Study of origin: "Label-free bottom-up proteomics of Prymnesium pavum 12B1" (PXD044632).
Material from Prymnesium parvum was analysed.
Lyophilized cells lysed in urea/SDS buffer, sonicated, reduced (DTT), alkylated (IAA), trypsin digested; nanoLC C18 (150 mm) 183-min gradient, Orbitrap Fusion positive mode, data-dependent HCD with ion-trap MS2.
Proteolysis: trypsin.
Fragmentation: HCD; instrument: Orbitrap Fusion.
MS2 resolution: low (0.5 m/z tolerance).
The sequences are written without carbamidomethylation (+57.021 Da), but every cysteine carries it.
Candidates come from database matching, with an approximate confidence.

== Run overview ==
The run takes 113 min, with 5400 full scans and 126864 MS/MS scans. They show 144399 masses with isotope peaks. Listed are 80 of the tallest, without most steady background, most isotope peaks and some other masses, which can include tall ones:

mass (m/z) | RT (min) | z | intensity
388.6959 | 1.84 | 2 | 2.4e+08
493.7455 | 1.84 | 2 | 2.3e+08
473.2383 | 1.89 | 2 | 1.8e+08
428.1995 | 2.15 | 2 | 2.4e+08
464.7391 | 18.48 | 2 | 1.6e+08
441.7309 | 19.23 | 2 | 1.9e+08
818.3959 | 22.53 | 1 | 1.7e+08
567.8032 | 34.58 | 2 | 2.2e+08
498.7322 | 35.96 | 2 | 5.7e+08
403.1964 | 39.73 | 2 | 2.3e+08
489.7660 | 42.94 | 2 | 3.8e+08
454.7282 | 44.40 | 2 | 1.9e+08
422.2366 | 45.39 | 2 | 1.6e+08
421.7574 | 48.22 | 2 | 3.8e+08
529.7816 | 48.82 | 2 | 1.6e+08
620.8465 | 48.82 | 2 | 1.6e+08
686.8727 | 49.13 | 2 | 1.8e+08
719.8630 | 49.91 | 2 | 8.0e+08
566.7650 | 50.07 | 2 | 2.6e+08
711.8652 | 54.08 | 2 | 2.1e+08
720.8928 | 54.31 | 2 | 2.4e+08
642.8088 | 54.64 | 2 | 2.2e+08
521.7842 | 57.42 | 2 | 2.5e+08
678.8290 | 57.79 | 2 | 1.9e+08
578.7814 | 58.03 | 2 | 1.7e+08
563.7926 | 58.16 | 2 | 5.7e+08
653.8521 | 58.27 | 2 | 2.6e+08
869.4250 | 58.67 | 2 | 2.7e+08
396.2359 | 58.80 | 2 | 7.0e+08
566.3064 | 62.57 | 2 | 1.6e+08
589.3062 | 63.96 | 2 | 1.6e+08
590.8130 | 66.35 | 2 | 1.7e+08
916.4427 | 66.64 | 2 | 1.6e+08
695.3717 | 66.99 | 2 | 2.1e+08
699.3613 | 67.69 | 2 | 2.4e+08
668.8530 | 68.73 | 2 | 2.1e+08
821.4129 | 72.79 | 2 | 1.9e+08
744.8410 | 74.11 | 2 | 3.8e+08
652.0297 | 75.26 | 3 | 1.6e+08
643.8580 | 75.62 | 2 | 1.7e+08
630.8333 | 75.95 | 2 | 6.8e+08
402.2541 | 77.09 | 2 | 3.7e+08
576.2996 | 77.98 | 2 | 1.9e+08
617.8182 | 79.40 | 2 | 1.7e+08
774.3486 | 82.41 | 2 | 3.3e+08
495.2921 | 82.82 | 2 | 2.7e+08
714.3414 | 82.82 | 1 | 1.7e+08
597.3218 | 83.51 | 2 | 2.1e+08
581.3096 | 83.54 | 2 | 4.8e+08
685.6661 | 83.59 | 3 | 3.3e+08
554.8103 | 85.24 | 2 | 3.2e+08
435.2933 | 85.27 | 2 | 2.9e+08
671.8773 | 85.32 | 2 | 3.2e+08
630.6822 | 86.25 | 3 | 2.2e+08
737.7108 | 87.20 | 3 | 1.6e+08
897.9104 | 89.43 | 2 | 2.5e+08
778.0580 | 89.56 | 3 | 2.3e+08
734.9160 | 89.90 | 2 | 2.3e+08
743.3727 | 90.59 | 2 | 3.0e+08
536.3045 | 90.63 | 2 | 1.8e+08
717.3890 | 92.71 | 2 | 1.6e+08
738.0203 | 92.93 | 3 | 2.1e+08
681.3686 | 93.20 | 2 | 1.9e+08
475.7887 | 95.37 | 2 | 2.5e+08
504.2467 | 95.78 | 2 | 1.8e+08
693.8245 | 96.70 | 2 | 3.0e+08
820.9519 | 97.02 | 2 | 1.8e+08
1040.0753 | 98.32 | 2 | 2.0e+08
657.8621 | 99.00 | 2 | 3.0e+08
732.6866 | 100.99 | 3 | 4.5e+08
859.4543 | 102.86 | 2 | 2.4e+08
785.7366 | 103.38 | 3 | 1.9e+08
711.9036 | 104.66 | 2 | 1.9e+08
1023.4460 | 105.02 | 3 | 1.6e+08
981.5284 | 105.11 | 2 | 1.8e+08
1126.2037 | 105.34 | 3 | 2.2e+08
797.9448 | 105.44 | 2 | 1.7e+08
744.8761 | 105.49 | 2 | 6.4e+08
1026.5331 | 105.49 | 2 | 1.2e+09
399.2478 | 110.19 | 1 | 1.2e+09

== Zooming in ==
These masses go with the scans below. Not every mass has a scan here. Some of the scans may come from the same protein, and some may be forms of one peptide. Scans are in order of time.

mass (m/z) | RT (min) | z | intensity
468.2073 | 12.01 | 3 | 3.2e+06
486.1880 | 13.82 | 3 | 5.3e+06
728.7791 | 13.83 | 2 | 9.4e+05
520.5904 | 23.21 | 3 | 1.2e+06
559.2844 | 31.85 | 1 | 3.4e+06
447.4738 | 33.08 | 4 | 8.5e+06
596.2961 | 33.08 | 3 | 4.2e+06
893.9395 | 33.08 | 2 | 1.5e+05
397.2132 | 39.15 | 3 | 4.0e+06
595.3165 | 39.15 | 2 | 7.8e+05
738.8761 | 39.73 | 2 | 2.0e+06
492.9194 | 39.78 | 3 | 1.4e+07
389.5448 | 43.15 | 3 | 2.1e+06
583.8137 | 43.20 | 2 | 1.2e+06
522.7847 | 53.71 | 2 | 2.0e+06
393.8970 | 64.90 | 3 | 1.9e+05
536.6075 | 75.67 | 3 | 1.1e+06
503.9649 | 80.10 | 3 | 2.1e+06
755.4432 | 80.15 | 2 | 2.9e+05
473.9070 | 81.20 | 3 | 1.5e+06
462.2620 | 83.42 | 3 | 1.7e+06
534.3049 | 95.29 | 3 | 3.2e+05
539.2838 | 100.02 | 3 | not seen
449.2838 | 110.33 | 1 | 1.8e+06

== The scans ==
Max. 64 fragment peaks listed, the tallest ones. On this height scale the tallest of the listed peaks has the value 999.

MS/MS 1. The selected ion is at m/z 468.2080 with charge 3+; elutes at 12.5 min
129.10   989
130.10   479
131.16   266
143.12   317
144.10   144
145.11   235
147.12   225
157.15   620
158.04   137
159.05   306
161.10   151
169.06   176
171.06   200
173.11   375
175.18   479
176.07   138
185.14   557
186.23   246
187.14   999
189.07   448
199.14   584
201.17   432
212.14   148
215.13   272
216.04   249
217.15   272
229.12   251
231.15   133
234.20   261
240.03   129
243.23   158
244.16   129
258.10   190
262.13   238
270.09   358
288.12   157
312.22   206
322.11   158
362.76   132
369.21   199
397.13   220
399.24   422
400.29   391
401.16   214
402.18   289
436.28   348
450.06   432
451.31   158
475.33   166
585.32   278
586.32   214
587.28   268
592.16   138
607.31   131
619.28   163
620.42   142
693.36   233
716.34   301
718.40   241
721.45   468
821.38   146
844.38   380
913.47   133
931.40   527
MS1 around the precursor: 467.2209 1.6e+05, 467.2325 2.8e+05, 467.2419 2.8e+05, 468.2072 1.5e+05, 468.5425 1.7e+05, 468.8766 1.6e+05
Ion assignments:
ion	m/z
y1	175.18
y2	262.13
y3	399.24
y6	716.34
y8	844.38
y9	931.40
b2	185.14
b10-H2O²⁺	436.28
a2 or y1-H2O	157.15
Proposed peptides:
1. LADTASGASDDHSR - 99%
Protein: Citrate transporter-like domain-containing protein (AB1Y20_013777, A0AB34IHE5)

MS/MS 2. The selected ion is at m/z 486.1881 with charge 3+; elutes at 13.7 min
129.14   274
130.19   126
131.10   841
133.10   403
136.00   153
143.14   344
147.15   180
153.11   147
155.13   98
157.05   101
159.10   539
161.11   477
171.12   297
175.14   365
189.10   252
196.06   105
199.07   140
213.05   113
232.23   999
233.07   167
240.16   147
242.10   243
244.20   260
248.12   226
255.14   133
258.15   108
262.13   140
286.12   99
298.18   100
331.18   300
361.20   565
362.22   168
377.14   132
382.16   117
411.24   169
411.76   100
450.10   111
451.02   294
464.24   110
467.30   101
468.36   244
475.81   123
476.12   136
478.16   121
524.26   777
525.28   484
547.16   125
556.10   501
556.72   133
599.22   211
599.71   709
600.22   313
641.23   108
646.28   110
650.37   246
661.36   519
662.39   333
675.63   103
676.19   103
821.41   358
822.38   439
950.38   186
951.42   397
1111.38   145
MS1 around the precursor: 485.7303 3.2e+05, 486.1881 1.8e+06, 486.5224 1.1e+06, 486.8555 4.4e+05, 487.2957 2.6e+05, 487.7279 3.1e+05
Ion assignments:
ion	m/z
y1	175.14
y2	232.23
y3	361.20
y4	524.26
y5	661.36
y5²⁺	331.18
y6	821.41
y6²⁺	411.24
y7	950.38
y7²⁺	475.81
y8²⁺	556.10
y9²⁺	599.71
b2	159.10
b8²⁺	467.30
b3-H2O	242.10
a2	131.10
Y immonium	136.00
y3+i	362.22
Proposed peptides:
1. ASTSCECHYEGR - 99%
Protein: peptidylprolyl isomerase (AB1Y20_022100, A0AB34JHT7)

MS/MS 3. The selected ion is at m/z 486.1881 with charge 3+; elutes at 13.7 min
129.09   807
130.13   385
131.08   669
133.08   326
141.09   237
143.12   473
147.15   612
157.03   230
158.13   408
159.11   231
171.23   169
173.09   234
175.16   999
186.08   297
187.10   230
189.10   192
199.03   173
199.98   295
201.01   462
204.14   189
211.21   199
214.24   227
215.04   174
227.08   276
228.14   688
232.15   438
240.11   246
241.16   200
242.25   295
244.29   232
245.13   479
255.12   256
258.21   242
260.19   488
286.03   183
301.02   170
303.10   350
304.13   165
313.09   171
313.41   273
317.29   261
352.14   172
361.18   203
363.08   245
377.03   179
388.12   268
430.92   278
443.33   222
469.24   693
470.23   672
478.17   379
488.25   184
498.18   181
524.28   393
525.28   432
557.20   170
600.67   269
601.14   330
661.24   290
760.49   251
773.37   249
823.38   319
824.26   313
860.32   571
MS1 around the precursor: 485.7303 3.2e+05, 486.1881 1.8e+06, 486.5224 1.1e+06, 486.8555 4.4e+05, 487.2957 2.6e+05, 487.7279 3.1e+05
The same precursor as scan 2 and at about the same time. The peaks in common include that scan's y1, y2, y3, y4 and y5.
Ion assignments:
ion	m/z
y1	175.16
y2	232.15
y3	361.18
y4	524.28
y5	661.24
b3	260.19
y2-H2O	214.24
b2-H2O	141.09
a2	131.08
Proposed peptides:
1. ASTSCECHYEGR - 99%
Protein: peptidylprolyl isomerase (AB1Y20_022100, A0AB34JHT7)

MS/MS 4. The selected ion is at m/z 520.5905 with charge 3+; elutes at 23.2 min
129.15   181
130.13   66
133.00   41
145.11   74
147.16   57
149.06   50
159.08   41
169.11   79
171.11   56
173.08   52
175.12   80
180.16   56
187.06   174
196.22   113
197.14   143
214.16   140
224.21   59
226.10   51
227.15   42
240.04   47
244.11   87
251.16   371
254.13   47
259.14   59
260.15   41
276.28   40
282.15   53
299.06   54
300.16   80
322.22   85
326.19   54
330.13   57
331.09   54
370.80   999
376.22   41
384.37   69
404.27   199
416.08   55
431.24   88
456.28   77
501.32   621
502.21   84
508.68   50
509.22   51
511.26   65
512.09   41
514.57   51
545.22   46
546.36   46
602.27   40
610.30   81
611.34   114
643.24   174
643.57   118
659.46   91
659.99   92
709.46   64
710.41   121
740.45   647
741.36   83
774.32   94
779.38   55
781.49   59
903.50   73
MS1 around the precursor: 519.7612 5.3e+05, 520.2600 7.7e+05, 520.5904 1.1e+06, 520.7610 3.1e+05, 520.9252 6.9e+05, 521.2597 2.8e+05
Ion assignments:
ion	m/z
y1	175.12
y2	276.28
y4	404.27
y5	501.32
y5²⁺	251.16
y6	602.27
y7	659.46
y8	774.32
y9	903.50
y13²⁺	659.99
b13²⁺	643.24
y2-NH3	259.14
b2-H2O	224.21
b3-NH3	326.19
b5-H2O	511.26
a2	214.16
y5+i	502.21
Proposed peptides:
1. QLTADKEDGTPGATR - 99%
Protein: polyribonucleotide nucleotidyltransferase (AB1Y20_019458, A0AB34JR88)

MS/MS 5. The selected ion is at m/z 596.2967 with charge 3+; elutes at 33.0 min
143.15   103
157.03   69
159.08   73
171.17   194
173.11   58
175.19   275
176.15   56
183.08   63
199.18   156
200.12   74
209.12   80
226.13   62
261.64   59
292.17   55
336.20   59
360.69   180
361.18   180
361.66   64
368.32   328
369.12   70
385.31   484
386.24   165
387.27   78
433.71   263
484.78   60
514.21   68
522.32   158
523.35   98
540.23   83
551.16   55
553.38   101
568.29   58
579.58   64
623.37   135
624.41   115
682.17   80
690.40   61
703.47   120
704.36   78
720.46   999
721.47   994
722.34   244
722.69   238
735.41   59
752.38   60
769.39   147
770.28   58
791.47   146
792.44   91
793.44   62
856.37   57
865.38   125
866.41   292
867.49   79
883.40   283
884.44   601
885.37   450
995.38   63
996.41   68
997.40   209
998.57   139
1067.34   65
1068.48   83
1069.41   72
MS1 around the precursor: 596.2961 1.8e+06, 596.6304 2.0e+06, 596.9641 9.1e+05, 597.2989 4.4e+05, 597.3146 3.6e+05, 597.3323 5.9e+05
Ion assignments:
ion	m/z
y1	175.19
y3	385.31
y4	522.32
y5	623.37
y6	720.46
y6²⁺	360.69
y7	791.47
y10²⁺	553.38
b2	143.15
b7	682.17
b8	769.39
b9	883.40
b10	996.41
y3-NH3	368.32
y6-NH3	703.47
b3-H2O	226.13
b9-H2O	865.38
b9-NH3	866.41
y3-NH3+i	369.12
y3+i	386.24
b8+i	770.28
y7+i	792.44
b9-NH3+i	867.49
Proposed peptides:
1. AATDHADSNLAPTHPIR - 99%
Protein: 14-3-3 domain-containing protein (AB1Y20_000121, A0AB34K6X7)

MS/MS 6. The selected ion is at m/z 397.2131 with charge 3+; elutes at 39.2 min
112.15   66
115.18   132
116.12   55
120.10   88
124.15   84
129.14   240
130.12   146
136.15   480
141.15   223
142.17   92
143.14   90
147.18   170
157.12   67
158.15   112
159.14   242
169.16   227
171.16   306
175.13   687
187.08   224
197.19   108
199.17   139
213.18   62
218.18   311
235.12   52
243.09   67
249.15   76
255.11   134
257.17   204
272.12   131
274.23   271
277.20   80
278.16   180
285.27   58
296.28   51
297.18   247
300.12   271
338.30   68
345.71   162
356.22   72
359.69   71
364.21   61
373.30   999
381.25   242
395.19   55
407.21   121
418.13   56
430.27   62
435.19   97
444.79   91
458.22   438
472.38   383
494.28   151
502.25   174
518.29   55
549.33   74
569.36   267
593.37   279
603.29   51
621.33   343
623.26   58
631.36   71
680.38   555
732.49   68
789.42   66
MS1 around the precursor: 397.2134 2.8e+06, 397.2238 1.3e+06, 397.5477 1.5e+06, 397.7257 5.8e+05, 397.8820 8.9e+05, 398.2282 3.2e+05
Ion assignments:
ion	m/z
y1	175.13
y2	274.23
y3	373.30
y4	472.38
y5	569.36
y5²⁺	285.27
y6	732.49
y7²⁺	444.79
y7³⁺	297.18
y8²⁺	502.25
b2	187.08
b4	458.22
b5	621.33
b6²⁺	359.69
y1-H2O	157.12
y1-NH3	158.15
y2-NH3	257.17
y3-NH3	356.22
b2-H2O	169.16
b5-H2O	603.29
a2	159.14
a4	430.27
Y immonium	136.15
Proposed peptides:
1. GEDRYPVVVR - 99%
Protein: Photosystem I reaction center subunit IV (AB1Y20_011473, A0AB34IG27)

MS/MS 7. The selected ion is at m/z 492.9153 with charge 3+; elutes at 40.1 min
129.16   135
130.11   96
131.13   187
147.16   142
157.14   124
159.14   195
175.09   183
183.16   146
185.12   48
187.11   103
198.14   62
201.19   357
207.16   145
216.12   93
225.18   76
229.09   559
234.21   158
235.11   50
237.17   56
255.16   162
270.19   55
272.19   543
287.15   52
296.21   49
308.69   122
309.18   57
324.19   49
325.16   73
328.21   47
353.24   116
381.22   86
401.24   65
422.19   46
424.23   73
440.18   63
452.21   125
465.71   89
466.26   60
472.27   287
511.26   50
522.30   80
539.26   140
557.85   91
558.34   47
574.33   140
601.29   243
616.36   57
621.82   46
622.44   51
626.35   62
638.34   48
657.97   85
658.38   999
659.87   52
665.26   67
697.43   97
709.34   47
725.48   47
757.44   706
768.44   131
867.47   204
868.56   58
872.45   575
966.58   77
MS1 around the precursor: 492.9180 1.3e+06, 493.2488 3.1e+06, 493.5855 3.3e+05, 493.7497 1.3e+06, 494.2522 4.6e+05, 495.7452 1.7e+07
Ion assignments:
ion	m/z
y1	147.16
y2	234.21
y3	381.22
y4	452.21
y5	539.26
y6	626.35
y7	697.43
y8	768.44
y9	867.47
y10	966.58
y14²⁺	659.87
b2	159.14
b3	216.12
b4	287.15
b6	511.26
b8	709.34
y1-H2O	129.16
y5-NH3	522.30
b3-H2O	198.14
a2	131.13
y9+i	868.56
Proposed peptides:
1. ASGASHVVAASSAFSK - 99%
Protein: Electron transfer flavoprotein subunit alpha (AB1Y20_009893, A0AB34K792)

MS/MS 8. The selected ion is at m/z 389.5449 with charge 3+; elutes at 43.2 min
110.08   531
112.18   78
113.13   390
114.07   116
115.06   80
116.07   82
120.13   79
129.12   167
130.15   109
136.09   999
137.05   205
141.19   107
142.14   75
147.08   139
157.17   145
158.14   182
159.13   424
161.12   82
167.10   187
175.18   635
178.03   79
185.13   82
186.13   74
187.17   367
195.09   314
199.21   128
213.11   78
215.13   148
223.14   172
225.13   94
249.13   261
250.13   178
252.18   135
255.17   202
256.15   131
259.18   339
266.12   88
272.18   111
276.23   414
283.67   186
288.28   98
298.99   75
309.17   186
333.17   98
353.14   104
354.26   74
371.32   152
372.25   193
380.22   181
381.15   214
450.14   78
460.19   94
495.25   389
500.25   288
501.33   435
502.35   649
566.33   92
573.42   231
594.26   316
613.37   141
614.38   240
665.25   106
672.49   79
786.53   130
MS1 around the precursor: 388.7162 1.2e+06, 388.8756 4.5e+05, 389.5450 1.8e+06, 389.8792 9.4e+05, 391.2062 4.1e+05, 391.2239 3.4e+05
Ion assignments:
ion	m/z
y1	175.18
y2	276.23
y3²⁺	195.09
y4	502.35
y5	573.42
y6	672.49
y7	786.53
b2	187.17
b4	381.15
b5	495.25
b6	594.26
b7	665.25
b7²⁺	333.17
y1-H2O	157.17
y1-NH3	158.14
y2-NH3	259.18
y3-H2O	371.32
y3-NH3	372.25
a2	159.13
H immonium	110.08
Proposed peptides:
1. DAGHNVAILTR - 99%
Protein: Opine dehydrogenase domain-containing protein (AB1Y20_015147, A0AB34K0I1)

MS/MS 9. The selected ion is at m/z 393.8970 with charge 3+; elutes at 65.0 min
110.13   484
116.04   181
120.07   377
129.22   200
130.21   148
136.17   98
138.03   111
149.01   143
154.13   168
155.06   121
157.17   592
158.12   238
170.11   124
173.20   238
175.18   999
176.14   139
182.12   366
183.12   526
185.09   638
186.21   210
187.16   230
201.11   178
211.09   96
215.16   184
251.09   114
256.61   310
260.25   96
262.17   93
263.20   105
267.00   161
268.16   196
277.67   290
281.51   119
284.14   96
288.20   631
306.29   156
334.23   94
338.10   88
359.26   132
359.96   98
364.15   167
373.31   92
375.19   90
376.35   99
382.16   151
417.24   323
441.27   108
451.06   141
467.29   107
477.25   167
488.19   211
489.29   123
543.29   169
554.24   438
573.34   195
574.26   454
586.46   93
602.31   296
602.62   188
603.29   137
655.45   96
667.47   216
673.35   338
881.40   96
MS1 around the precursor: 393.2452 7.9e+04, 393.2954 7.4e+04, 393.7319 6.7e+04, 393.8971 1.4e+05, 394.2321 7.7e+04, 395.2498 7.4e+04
Ion assignments:
ion	m/z
y1	175.18
y2	288.20
y3	417.24
y4	554.24
y5	667.47
y5²⁺	334.23
y7	881.40
y7²⁺	441.27
y1-H2O	157.17
b2-NH3	211.09
H immonium	110.13
Proposed peptides:
1. QVATLLHELR - 99%
Protein: acetyl-CoA C-acyltransferase (AB1Y20_014131, A0AB34IFC3)

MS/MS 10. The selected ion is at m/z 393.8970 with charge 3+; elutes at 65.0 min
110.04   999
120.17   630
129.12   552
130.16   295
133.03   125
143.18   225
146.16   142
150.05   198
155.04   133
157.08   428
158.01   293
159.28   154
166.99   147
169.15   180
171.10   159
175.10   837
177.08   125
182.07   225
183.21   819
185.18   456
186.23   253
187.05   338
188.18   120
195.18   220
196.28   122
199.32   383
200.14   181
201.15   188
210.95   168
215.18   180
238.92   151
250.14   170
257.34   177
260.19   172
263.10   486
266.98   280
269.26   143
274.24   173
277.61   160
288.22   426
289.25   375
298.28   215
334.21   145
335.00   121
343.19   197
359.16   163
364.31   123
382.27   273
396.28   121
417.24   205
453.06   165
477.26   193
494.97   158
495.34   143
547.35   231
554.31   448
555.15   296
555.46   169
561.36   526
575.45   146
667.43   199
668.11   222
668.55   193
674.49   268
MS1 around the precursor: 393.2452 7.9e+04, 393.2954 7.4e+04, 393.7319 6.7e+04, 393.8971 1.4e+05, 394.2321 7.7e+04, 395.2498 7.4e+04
The same precursor as scan 9 and at about the same time. The peaks in common include that scan's y1, y2, y3, y4, y5 and y5²⁺.
Ion assignments:
ion	m/z
y1	175.10
y2	288.22
y3	417.24
y4	554.31
y5	667.43
y5²⁺	334.21
b5²⁺	257.34
y1-H2O	157.08
H immonium	110.04
Proposed peptides:
1. QVATLLHELR - 99%
Protein: acetyl-CoA C-acyltransferase (AB1Y20_014131, A0AB34IFC3)

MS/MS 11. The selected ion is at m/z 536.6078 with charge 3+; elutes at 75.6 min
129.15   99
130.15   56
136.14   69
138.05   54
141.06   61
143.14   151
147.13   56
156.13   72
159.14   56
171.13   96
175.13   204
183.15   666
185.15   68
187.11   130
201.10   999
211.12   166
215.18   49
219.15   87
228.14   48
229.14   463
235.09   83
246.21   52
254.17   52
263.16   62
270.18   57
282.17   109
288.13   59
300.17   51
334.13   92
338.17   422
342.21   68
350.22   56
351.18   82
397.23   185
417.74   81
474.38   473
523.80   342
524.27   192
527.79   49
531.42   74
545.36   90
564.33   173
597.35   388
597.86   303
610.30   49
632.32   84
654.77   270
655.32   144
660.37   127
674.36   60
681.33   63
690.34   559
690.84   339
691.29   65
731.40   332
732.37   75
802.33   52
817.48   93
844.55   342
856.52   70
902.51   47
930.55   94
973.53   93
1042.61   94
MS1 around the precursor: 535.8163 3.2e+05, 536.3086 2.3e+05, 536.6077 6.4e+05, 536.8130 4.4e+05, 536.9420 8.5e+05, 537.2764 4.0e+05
Ion assignments:
ion	m/z
y1	175.13
y2	338.17
y4	564.33
y6²⁺	417.74
y7²⁺	474.38
y8²⁺	523.80
y9²⁺	597.35
y10²⁺	654.77
y11²⁺	690.34
b2	229.14
b3	300.17
y6-NH3	817.48
y7-NH3	930.55
b2-H2O	211.12
b3-H2O	282.17
b4-H2O	397.23
a2	201.10
Y immonium	136.14
Proposed peptides:
1. EVADFVLNRPEYR - 99%
Protein: 3-isopropylmalate dehydratase (AB1Y20_018241, A0AB34JRF4)

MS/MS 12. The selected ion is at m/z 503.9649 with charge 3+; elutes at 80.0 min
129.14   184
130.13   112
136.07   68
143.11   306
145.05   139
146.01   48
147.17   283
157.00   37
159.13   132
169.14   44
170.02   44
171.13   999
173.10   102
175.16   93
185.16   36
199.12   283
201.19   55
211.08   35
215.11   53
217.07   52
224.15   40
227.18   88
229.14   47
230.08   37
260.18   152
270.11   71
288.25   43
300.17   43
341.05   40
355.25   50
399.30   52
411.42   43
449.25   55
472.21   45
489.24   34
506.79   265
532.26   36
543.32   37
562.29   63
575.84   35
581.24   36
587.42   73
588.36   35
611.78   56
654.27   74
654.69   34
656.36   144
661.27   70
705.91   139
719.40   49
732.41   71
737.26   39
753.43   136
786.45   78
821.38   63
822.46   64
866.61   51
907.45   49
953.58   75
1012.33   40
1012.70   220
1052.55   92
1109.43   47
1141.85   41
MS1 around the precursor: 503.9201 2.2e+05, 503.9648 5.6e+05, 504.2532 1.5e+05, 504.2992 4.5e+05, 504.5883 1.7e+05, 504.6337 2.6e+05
Ion assignments:
ion	m/z
y1	147.17
y2	260.18
y5	543.32
y7	786.45
y9	1012.70
y9²⁺	506.79
y12²⁺	656.36
y13²⁺	705.91
b2	199.12
y1-H2O	129.14
a2	171.13
a10	1052.55
Proposed peptides:
1. VVGIEPEKDLAVLK - 99%
Protein: PDZ domain-containing protein (AB1Y20_000317, A0AB34K522)

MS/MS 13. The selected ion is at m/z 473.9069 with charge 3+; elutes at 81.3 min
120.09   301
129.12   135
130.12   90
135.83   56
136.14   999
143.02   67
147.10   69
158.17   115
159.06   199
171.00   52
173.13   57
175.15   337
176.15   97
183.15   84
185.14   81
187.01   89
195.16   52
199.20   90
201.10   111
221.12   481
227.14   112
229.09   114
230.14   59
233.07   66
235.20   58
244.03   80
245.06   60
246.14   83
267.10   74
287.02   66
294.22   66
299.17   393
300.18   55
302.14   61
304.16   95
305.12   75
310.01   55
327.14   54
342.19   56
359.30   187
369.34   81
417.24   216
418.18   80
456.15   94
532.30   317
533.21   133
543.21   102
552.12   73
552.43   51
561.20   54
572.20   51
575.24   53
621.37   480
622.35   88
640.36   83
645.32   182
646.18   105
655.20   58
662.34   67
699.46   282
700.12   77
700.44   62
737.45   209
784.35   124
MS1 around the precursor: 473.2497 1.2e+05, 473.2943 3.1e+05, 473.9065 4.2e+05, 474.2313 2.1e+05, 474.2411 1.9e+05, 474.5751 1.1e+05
Ion assignments:
ion	m/z
y1	175.15
y2	304.16
y3	417.24
y4	532.30
y5	645.32
b2	187.01
b3	302.14
b5	561.20
b6	662.34
b5-H2O	543.21
a2	159.06
y3+i	418.18
y4+i	533.21
Proposed peptides:
1. DADKMTLLDIER - 99%
Protein: dihydrolipoyllysine-residue succinyltransferase (AB1Y20_022056, A0AB34JFR1)

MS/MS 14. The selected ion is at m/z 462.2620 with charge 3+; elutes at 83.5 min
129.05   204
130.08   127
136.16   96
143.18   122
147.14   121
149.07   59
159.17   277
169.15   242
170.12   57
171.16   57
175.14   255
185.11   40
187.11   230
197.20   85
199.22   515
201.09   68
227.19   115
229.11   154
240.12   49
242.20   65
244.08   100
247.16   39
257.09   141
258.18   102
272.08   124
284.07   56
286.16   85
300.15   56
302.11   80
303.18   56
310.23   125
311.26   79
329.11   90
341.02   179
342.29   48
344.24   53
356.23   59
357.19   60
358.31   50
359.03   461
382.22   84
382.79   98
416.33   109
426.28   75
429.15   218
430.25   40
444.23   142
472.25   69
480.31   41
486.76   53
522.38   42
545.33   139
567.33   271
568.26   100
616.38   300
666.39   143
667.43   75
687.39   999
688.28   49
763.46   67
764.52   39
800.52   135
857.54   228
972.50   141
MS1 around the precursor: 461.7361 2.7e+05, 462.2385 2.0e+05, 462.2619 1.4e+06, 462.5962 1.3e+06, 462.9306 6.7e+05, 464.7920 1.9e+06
Ion assignments:
ion	m/z
y1	175.14
y3	416.33
y4	545.33
y5	616.38
y6	687.39
y6²⁺	344.24
y7	800.52
y8	857.54
y8²⁺	429.15
y9	972.50
y9²⁺	486.76
y10²⁺	522.38
b2	227.19
b3	342.29
y2-NH3	286.16
a2	199.22
y6+i	688.28
Proposed peptides:
1. LLDADGIAAELKR - 99%
Protein: peptidylprolyl isomerase (AB1Y20_022100, A0AB34JHT7)

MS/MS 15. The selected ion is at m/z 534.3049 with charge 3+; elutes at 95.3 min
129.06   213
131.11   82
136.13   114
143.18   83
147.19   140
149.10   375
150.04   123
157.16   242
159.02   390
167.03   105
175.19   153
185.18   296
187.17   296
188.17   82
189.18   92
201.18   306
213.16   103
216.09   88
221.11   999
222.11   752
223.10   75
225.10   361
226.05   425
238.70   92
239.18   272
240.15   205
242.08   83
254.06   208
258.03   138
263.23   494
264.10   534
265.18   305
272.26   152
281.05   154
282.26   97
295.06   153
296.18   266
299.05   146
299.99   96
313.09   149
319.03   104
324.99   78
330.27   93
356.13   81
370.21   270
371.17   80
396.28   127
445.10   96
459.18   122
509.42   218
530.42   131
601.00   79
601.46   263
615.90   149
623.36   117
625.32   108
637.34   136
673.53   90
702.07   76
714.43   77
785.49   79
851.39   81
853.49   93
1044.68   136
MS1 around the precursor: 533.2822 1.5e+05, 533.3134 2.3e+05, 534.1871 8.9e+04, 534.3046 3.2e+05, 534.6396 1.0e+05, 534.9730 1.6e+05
Ion assignments:
ion	m/z
y1	147.19
y4	459.18
y5	530.42
y6	601.46
y7	714.43
y8	785.49
y10	1044.68
y12²⁺	615.90
b2	159.02
b3	272.26
a2	131.11
Proposed peptides:
1. ASLVSVMQAIAAPSKK - 99%
Protein: Uncharacterized protein (AB1Y20_021944, A0AB34JFN8)

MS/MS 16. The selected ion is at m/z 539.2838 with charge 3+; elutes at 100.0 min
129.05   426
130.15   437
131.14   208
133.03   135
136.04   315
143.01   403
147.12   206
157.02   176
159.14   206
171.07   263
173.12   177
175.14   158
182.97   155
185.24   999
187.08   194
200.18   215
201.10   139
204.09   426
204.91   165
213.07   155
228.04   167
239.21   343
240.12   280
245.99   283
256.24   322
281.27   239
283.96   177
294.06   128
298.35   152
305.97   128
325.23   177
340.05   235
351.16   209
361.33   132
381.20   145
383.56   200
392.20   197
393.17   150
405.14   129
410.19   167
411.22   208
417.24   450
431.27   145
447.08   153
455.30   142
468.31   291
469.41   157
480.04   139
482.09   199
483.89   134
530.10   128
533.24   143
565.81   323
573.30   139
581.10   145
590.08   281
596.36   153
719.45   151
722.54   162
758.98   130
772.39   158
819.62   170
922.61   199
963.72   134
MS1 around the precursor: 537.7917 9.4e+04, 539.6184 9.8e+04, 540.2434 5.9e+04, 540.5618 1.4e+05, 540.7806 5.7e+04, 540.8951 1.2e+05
Ion assignments:
ion	m/z
y1	147.12
y2	204.09
y3	351.16
y4	482.09
y5	596.36
y10²⁺	565.81
y13²⁺	758.98
b2	213.07
y1-H2O	129.05
a2	185.24
y2-NH3 or b3²⁺	187.08
Proposed peptides:
1. VLCLHGINLNMFGK - 99%
Protein: 3-dehydroquinate dehydratase (AB1Y20_002462, A0AB34J953)

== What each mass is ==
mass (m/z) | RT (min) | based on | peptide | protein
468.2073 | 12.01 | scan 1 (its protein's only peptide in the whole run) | LADTASGASDDHSR | Citrate transporter-like domain-containing protein (A0AB34IHE5) (rests on one peptide)
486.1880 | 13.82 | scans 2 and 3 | ASTSCECHYEGR | peptidylprolyl isomerase (A0AB34JHT7)
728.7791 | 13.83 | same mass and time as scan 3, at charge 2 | ASTSCECHYEGR | peptidylprolyl isomerase (A0AB34JHT7)
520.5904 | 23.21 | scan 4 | QLTADKEDGTPGATR | polyribonucleotide nucleotidyltransferase (A0AB34JR88)
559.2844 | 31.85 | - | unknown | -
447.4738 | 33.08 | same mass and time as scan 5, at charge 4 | AATDHADSNLAPTHPIR | 14-3-3 domain-containing protein (A0AB34K6X7)
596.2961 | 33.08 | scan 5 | AATDHADSNLAPTHPIR | 14-3-3 domain-containing protein (A0AB34K6X7)
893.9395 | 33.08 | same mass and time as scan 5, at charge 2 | AATDHADSNLAPTHPIR | 14-3-3 domain-containing protein (A0AB34K6X7)
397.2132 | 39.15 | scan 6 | GEDRYPVVVR | Photosystem I reaction center subunit IV (A0AB34IG27)
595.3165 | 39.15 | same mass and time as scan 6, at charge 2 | GEDRYPVVVR | Photosystem I reaction center subunit IV (A0AB34IG27)
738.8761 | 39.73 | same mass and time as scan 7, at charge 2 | ASGASHVVAASSAFSK | Electron transfer flavoprotein subunit alpha (A0AB34K792)
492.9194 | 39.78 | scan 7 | ASGASHVVAASSAFSK | Electron transfer flavoprotein subunit alpha (A0AB34K792)
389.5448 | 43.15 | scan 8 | DAGHNVAILTR | Opine dehydrogenase domain-containing protein (A0AB34K0I1)
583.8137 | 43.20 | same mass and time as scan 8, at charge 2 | DAGHNVAILTR | Opine dehydrogenase domain-containing protein (A0AB34K0I1)
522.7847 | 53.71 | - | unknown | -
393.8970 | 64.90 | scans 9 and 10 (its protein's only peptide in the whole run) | QVATLLHELR | acetyl-CoA C-acyltransferase (A0AB34IFC3) (rests on one peptide)
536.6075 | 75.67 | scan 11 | EVADFVLNRPEYR | 3-isopropylmalate dehydratase (A0AB34JRF4)
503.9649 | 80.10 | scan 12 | VVGIEPEKDLAVLK | PDZ domain-containing protein (A0AB34K522)
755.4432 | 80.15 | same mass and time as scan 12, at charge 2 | VVGIEPEKDLAVLK | PDZ domain-containing protein (A0AB34K522)
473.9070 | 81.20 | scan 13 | DADKMTLLDIER | dihydrolipoyllysine-residue succinyltransferase (A0AB34JFR1)
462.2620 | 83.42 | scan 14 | LLDADGIAAELKR | peptidylprolyl isomerase (A0AB34JHT7)
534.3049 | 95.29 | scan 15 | ASLVSVMQAIAAPSKK | Uncharacterized protein (A0AB34JFN8)
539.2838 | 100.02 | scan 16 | VLCLHGINLNMFGK | 3-dehydroquinate dehydratase (A0AB34J953)
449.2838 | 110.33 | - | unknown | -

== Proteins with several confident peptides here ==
- Scans 2, 3 and 14: 2 peptides of peptidylprolyl isomerase (AB1Y20_022100, A0AB34JHT7). These scans cover residues 61-72 and 182-194 of its 225 residues.